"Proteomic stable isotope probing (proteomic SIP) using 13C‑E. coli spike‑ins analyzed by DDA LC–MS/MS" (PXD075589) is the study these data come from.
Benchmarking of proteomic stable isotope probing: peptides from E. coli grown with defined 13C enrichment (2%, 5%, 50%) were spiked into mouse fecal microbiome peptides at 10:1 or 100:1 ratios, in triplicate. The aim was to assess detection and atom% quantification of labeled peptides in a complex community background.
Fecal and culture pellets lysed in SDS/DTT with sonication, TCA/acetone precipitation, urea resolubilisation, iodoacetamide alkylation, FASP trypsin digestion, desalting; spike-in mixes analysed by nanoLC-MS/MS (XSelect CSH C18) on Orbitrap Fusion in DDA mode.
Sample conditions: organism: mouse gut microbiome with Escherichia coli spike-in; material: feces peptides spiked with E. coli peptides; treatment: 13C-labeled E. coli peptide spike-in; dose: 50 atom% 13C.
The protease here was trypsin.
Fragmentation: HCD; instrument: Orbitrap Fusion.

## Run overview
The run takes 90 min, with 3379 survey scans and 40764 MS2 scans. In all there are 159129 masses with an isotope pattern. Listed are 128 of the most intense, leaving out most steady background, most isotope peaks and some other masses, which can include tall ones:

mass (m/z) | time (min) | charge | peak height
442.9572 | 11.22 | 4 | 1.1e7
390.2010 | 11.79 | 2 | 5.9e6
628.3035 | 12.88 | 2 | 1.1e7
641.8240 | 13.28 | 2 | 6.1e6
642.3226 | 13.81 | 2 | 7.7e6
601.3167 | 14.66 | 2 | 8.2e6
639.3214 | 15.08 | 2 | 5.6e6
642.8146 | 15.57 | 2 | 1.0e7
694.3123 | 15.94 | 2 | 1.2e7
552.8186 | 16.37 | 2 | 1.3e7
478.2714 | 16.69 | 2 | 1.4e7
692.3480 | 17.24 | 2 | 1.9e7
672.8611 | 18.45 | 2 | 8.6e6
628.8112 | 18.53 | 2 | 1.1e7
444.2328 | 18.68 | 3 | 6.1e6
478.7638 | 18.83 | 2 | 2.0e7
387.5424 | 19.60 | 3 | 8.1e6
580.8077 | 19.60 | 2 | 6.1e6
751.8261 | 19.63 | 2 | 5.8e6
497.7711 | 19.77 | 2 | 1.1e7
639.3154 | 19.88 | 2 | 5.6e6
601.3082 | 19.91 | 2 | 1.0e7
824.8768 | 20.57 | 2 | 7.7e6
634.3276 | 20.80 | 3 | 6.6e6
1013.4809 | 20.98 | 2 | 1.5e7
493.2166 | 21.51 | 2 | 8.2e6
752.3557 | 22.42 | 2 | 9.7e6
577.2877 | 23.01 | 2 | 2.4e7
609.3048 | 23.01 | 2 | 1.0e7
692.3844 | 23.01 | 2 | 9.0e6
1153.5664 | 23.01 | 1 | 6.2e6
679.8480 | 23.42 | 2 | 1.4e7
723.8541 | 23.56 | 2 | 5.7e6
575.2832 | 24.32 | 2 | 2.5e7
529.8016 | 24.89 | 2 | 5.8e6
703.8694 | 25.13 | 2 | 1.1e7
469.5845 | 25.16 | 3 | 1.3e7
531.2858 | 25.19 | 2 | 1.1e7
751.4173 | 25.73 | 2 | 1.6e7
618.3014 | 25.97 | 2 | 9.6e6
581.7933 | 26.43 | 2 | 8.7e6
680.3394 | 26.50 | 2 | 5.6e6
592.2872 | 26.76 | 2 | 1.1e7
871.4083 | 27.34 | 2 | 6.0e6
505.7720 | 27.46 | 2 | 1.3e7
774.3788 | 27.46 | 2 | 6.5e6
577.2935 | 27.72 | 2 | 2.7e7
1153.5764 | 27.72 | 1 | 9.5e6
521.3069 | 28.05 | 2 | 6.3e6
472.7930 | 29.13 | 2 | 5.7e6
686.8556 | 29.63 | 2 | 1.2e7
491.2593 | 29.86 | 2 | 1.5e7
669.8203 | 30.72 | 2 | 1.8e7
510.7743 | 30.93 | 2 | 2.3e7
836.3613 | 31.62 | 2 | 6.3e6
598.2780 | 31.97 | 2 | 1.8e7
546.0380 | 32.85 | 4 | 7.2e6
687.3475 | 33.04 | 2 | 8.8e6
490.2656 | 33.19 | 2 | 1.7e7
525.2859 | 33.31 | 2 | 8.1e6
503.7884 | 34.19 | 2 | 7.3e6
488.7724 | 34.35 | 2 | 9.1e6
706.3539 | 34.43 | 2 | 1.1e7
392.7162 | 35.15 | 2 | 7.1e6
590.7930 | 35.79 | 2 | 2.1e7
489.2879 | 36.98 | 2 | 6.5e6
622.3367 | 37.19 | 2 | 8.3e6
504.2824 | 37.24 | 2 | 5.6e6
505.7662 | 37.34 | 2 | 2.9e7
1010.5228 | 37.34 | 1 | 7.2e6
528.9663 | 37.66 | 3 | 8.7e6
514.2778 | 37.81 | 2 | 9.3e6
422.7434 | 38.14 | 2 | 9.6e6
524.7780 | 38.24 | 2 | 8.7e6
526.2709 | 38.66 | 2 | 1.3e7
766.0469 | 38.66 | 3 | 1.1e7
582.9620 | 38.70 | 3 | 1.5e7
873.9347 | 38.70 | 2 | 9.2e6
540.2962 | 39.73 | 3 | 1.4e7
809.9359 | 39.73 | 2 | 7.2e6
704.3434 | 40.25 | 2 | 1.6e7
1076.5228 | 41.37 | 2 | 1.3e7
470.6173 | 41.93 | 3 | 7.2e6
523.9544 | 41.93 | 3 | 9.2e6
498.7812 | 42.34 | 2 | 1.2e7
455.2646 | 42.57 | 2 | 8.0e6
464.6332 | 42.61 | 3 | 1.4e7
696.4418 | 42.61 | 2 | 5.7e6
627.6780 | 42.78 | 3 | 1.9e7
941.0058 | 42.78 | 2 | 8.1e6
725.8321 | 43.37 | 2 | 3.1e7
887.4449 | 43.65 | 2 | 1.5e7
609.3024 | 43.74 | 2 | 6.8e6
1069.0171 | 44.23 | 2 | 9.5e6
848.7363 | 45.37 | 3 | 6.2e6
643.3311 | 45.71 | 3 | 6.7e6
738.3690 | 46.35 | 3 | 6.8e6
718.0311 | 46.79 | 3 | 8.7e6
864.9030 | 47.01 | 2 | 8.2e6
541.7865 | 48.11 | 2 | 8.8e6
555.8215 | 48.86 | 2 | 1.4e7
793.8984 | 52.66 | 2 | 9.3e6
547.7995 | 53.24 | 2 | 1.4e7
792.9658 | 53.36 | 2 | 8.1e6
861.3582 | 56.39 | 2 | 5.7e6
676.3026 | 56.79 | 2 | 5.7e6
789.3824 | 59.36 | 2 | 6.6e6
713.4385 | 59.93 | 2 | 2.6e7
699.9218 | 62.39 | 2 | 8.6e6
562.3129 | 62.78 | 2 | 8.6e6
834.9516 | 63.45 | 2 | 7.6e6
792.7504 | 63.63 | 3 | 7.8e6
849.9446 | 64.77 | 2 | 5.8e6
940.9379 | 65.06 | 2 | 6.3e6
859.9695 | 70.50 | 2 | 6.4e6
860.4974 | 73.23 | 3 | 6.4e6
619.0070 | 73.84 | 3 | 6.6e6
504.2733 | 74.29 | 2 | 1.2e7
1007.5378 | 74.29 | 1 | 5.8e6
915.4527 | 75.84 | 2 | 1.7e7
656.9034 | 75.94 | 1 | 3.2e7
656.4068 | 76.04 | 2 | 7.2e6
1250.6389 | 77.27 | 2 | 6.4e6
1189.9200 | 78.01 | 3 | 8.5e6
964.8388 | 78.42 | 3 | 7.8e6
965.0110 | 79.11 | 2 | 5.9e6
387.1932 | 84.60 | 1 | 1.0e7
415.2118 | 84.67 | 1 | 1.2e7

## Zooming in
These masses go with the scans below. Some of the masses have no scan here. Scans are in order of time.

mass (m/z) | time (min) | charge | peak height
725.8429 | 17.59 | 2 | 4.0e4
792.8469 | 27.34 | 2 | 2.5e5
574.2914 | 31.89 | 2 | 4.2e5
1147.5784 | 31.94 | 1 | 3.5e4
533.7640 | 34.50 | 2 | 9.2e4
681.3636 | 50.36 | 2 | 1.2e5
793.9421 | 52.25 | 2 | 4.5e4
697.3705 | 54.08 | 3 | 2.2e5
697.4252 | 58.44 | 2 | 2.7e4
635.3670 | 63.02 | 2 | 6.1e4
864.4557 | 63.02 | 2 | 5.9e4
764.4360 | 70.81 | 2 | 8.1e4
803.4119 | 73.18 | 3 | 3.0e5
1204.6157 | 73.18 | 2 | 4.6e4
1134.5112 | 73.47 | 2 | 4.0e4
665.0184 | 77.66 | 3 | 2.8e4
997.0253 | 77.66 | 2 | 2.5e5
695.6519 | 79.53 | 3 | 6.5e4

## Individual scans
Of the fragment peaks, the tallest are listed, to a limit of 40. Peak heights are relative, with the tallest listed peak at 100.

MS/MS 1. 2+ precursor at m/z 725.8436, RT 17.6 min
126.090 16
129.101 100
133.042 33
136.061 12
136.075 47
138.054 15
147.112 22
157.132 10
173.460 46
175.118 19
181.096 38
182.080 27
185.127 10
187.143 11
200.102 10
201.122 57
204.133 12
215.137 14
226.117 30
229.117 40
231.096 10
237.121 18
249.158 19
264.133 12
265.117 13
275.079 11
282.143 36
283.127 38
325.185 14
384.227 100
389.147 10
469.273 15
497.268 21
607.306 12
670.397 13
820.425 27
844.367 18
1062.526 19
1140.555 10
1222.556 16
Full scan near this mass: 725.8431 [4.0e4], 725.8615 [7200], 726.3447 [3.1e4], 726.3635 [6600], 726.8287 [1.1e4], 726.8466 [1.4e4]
Fragment ions: 133.042 imm(C(cam)), 136.075 imm(Y), 182.080 y1, 201.122 a2, 229.117 b2, 265.117 y2-H2O, 283.127 y2, 325.185 internal PQV, 389.147 b3, 607.306 y5, 820.425 y7, 844.367 b7, 1062.526 y9, 1222.556 y10
Best candidate: VEC[Carbamidomethyl]NQGRPQVTY
Confidence: 99%

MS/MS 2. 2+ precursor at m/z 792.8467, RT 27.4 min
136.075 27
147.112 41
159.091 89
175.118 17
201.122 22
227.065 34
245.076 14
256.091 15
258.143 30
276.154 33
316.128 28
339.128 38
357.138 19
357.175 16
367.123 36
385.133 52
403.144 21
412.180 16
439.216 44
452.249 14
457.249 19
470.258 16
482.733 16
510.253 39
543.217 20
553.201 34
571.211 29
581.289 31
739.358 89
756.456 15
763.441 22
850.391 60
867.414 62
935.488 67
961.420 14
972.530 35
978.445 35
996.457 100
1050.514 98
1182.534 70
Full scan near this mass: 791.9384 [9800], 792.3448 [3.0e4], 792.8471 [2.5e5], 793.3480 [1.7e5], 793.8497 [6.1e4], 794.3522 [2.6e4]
Fragment ions: 136.075 imm(Y), 147.112 y1, 159.091 imm(W), 227.065 b2-H2O, 245.076 b2, 258.143 y2-H2O, 276.154 y2, 316.128 internal WE, 385.133 b4-H2O, 403.144 b4, 439.216 y3, 510.253 y4, 571.211 b5-H2O, 581.289 y5, 739.358 y7, 850.391 y8-NH3, 867.414 y8, 978.445 y9-H2O, 996.457 y9, 1182.534 y10
Best candidate: EDGTWEQGTAAYEK
Confidence: 99%

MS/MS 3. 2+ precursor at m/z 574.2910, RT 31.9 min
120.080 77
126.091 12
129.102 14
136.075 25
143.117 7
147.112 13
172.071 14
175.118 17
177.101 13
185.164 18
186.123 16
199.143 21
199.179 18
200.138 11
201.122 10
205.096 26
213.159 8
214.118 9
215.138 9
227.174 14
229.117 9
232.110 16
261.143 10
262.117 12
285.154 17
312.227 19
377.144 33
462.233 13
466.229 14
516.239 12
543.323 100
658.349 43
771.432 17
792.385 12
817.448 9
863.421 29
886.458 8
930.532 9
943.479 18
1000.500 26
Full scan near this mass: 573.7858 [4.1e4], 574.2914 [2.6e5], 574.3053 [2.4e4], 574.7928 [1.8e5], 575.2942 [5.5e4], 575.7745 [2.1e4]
Fragment ions: 120.080 imm(F), 175.118 y1, 177.101 a2, 201.122 internal VT, 205.096 b2, 229.117 internal DI, 262.117 b3, 377.144 b4, 543.323 y5, 658.349 y6, 771.432 y7, 886.458 y8, 943.479 y9, 1000.500 y10
Best candidate: FGGDIDPVTAR
Confidence: 99%

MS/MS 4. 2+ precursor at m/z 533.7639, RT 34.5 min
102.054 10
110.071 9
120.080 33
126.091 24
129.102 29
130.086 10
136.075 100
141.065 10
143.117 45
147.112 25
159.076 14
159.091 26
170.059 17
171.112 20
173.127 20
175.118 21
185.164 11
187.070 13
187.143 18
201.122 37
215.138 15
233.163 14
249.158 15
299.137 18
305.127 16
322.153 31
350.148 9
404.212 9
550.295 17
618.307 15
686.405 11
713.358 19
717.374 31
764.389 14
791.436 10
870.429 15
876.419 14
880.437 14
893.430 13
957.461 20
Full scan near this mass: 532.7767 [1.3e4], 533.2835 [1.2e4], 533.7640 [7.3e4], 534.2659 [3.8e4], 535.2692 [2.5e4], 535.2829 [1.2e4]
Fragment ions: 102.054 imm(E), 129.102 y1-H2O, 130.086 y1-NH3, 136.075 imm(Y), 147.112 y1, 159.091 imm(W), 322.153 a2, 350.148 b2, 404.212 y4, 618.307 y6, 717.374 y7, 880.437 y8
Best candidate: WYVVDAEGK
Confidence: 80%
Other possibilities: WYVVDAADK (5%)

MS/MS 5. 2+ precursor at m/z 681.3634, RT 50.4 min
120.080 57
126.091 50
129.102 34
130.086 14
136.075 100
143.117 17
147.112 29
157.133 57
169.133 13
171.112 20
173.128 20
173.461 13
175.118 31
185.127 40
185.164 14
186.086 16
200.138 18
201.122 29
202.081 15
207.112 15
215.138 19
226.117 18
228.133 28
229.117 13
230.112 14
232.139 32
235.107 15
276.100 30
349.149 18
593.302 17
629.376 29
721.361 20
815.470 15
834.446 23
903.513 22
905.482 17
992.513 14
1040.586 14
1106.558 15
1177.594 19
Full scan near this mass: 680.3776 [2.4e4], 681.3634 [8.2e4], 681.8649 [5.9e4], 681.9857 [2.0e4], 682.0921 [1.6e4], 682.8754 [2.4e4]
Fragment ions: 120.080 imm(F), 157.133 a2, 175.118 y1, 185.127 b2, 232.139 y2, 593.302 y5, 721.361 y6, 834.446 y7, 905.482 y8, 992.513 y9, 1106.558 y10, 1177.594 y11
Best candidate: AIANSALQFVDGR
Confidence: 99%

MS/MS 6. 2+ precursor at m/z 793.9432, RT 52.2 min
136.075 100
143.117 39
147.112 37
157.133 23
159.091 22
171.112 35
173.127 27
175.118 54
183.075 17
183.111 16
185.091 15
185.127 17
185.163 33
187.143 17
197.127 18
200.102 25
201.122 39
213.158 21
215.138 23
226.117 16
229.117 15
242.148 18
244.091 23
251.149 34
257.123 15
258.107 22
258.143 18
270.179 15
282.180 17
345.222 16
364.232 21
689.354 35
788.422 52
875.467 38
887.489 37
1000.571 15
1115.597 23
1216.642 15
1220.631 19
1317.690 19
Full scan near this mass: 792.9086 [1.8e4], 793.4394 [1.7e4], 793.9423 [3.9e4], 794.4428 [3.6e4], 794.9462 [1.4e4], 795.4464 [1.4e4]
Fragment ions: 143.117 a2, 171.112 b2, 175.118 y1, 270.179 b3, 345.222 y3, 689.354 y6, 788.422 y7, 887.489 y8, 1000.571 y9, 1115.597 y10, 1216.642 y11, 1317.690 y12
Best candidate: GLVTTDLVVTQDAVR
Confidence: 99%

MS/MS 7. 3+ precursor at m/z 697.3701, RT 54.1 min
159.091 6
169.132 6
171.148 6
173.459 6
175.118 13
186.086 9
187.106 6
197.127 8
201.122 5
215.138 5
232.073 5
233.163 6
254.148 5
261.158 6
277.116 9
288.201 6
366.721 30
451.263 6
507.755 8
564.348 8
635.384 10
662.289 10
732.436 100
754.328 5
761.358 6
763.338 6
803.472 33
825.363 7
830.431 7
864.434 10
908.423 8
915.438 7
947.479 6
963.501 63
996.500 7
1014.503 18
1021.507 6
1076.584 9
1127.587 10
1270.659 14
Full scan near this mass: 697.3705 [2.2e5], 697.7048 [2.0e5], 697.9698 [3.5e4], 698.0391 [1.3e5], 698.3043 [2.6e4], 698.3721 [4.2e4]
Fragment ions: 169.132 a2, 175.118 y1, 197.127 b2, 232.073 internal C[Carbamidomethyl]A, 288.201 y2, 366.721 y6 2+, 451.263 y3, 507.755 b10 2+, 564.348 y4, 635.384 y5, 732.436 y6, 803.472 y7, 947.479 y17 2+, 963.501 y8, 996.500 b10-H2O, 1014.503 b10, 1076.584 y9, 1127.587 b11
Best candidate: VPSSDKVETAIC[Carbamidomethyl]APALYLR
Confidence: 99%

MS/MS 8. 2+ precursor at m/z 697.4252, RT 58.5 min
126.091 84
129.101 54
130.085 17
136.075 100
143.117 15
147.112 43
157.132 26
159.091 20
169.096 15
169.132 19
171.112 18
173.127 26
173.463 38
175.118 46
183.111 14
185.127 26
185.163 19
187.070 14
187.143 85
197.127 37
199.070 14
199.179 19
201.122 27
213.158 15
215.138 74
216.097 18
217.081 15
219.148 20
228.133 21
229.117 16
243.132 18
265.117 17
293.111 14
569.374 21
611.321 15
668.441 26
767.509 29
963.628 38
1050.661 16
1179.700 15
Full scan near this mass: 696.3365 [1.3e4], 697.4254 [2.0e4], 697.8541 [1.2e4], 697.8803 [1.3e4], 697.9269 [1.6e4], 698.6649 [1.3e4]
Fragment ions: 175.118 y1, 187.143 a2, 197.127 b2-H2O, 215.138 b2, 569.374 y5, 668.441 y6, 767.509 y7, 963.628 y9, 1050.661 y10, 1179.700 y11
Best candidate: TLESPVVVAPILR
Confidence: 99%

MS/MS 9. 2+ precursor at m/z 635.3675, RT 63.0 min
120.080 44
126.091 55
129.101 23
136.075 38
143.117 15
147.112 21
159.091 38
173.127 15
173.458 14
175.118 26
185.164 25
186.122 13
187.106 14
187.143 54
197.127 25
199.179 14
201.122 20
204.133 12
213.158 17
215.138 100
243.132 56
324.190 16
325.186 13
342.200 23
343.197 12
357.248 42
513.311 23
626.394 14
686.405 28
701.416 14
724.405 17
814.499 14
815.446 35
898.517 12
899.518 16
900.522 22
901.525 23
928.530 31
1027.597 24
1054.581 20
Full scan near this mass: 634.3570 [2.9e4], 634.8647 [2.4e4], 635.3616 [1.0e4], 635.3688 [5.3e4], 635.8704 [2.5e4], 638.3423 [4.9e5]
Fragment ions: 129.101 y1-H2O, 147.112 y1, 215.138 a2, 243.132 b2, 324.190 b3-H2O, 342.200 b3, 357.248 y3, 686.405 y6, 815.446 y7, 928.530 y8, 1027.597 y9
Best candidate: ELVLETIDPLK
Confidence: 99%

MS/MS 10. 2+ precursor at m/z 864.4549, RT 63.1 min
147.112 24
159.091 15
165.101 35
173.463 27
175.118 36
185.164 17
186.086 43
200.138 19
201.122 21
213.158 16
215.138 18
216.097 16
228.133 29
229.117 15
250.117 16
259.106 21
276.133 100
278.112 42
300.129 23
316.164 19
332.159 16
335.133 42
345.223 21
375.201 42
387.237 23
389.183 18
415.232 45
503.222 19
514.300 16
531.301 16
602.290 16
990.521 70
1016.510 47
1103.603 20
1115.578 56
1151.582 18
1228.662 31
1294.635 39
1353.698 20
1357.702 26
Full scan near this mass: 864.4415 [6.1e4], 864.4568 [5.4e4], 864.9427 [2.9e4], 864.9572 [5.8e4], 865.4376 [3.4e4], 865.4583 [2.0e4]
Fragment ions: 147.112 y1, 259.106 b2-NH3, 276.133 b2, 375.201 b3, 503.222 internal PNYQ, 602.290 internal PNYQV, 990.521 y8, 1103.603 y9, 1353.698 y11
Best candidate: FQVSYLPNYQVEIK
Confidence: 90%

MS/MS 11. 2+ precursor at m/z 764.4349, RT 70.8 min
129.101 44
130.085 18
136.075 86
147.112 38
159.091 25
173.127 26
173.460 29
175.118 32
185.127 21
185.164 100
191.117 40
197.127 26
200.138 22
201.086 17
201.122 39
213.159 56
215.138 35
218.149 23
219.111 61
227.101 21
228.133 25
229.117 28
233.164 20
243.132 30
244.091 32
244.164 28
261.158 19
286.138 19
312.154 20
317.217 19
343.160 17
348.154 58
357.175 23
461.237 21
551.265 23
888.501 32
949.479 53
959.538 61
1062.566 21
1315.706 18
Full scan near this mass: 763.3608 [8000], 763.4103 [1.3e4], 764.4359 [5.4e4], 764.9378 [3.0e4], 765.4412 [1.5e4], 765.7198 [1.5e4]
Fragment ions: 129.101 y1-H2O, 130.085 y1-NH3, 147.112 y1, 185.164 a2, 200.138 y2-H2O, 201.122 y2-NH3, 213.159 b2, 218.149 y2, 317.217 y3, 343.160 internal VEN, 357.175 internal ENL, 888.501 y8, 959.538 y9, 1315.706 y12
Best candidate: LVENLATLEDIVAK
Confidence: 90%

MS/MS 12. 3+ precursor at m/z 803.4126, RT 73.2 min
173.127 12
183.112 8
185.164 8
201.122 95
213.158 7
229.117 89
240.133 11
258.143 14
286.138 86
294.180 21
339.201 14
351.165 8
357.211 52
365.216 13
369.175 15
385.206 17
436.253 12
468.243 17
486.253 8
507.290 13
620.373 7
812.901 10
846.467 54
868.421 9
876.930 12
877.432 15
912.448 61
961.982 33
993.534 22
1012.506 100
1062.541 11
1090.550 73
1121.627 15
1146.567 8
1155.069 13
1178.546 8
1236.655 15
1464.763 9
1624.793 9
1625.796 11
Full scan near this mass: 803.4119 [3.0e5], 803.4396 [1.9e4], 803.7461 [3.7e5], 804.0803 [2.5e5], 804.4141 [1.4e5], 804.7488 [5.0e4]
Fragment ions: 183.112 y3 2+, 201.122 a2, 229.117 b2, 258.143 a3, 286.138 b3, 294.180 y2, 357.211 a4, 365.216 y3, 385.206 b4, 436.253 y4, 468.243 b5-H2O, 486.253 b5, 507.290 y5, 620.373 y6, 812.901 y14 2+, 846.467 y8, 868.421 y15-NH3 2+, 876.930 y15 2+, 877.432 y15 2+ 13C, 912.448 y16 2+, 961.982 y17 2+, 993.534 y9, 1012.506 y18 2+, 1090.550 y20 2+, 1121.627 y10, 1146.567 y21-NH3 2+, 1155.069 y21 2+, 1236.655 y11, 1464.763 y13, 1624.793 y14, 1625.796 y14 13C
Best candidate: VEGVTVAQC[Carbamidomethyl]DIDKFPEIAAAFK
Confidence: 99%

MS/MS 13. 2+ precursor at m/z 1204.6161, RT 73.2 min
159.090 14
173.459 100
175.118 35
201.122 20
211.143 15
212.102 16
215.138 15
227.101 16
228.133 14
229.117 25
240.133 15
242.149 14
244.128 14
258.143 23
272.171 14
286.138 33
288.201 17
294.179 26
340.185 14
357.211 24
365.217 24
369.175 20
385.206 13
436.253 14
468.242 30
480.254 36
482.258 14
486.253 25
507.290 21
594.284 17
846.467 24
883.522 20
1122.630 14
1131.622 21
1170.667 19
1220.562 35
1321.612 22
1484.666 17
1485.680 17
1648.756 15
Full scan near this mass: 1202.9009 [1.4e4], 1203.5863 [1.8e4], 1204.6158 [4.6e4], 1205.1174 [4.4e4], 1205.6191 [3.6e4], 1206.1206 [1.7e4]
The same neutral mass as scan 12, at another charge and at about the same time. Recurring here: scan 12's b3, b4, b5, y2, y3, y4, y5 and y8.
Fragment ions: 201.122 a2, 229.117 b2, 258.143 a3, 286.138 b3, 294.179 y2, 340.185 internal PEI, 357.211 a4, 365.217 y3, 385.206 b4, 436.253 y4, 468.242 b5-H2O, 482.258 internal PEIAA, 486.253 b5, 507.290 y5, 846.467 y8
Best candidate: VEGVTVAQC[Carbamidomethyl]DIDKFPEIAAAFK
Confidence: 90%

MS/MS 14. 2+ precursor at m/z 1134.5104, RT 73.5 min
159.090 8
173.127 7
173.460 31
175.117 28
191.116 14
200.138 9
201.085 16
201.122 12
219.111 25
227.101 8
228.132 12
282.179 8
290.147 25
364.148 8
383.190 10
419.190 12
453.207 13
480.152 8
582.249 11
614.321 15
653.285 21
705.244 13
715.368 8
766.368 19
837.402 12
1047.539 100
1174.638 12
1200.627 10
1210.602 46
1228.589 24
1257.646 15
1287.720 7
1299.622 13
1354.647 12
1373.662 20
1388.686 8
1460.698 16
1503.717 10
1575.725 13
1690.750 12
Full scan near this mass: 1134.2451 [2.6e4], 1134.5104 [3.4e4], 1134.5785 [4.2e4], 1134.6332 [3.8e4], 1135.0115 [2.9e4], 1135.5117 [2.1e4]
Fragment ions: 175.117 y1, 614.321 y6, 715.368 y7, 1200.627 y11, 1257.646 y12, 1388.686 y13, 1503.717 y14
Best candidate: ADC[Carbamidomethyl]GFDVDMGPLFQTPAEAAR
Confidence: 90%

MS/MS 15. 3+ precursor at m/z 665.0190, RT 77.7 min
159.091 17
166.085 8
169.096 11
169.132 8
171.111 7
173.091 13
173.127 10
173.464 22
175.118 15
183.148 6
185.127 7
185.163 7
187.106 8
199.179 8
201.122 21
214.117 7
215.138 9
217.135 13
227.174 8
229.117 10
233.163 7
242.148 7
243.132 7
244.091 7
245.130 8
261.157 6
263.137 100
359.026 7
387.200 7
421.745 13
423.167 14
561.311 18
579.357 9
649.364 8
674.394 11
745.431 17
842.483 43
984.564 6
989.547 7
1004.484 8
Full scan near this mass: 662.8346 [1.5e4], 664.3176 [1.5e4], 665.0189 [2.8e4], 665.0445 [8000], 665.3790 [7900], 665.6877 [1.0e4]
Fragment ions: 159.091 imm(W), 175.118 y1, 387.200 internal LSW, 421.745 y7 2+, 561.311 y4, 674.394 y5, 745.431 y6, 842.483 y7, 989.547 y8, 1004.484 b11
Best candidate: AGSVTTATSLDFPALSWLR
Confidence: 90%

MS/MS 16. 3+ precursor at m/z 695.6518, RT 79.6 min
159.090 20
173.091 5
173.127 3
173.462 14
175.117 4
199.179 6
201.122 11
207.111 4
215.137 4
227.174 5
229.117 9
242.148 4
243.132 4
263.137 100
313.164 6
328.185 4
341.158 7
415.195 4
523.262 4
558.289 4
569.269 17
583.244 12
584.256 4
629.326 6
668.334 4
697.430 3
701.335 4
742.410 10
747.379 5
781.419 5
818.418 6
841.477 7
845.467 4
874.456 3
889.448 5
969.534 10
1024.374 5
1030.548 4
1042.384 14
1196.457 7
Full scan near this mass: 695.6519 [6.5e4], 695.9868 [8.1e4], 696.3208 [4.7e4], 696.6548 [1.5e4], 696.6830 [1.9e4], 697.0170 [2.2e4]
Fragment ions: 159.090 imm(W), 201.122 internal LD-CO, 229.117 internal LD, 263.137 y2, 328.185 internal LDV, 341.158 internal PGW, 415.195 internal WLD, 569.269 internal PGWLD, 583.244 b5, 1024.374 b9-H2O, 1042.384 b9, 1196.457 b11
Best candidate: DQTHTPDSC[Carbamidomethyl]PGWLDVLPF
Confidence: 60%

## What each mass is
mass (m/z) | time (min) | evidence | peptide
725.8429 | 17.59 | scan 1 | VEC[Carbamidomethyl]NQGRPQVTY
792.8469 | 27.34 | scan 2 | EDGTWEQGTAAYEK
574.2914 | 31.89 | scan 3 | FGGDIDPVTAR
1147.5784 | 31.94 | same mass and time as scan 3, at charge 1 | FGGDIDPVTAR
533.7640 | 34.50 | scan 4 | WYVVDAEGK (uncertain)
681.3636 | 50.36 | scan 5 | AIANSALQFVDGR
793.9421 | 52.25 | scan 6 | GLVTTDLVVTQDAVR
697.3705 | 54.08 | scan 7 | VPSSDKVETAIC[Carbamidomethyl]APALYLR
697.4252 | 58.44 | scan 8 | TLESPVVVAPILR
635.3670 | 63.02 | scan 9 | ELVLETIDPLK
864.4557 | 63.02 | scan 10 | FQVSYLPNYQVEIK
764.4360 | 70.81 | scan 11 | LVENLATLEDIVAK
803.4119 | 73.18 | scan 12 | VEGVTVAQC[Carbamidomethyl]DIDKFPEIAAAFK
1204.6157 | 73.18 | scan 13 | VEGVTVAQC[Carbamidomethyl]DIDKFPEIAAAFK
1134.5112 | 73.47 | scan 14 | ADC[Carbamidomethyl]GFDVDMGPLFQTPAEAAR
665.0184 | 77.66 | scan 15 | AGSVTTATSLDFPALSWLR
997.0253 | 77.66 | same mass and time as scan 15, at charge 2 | AGSVTTATSLDFPALSWLR
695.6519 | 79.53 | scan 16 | DQTHTPDSC[Carbamidomethyl]PGWLDVLPF (uncertain)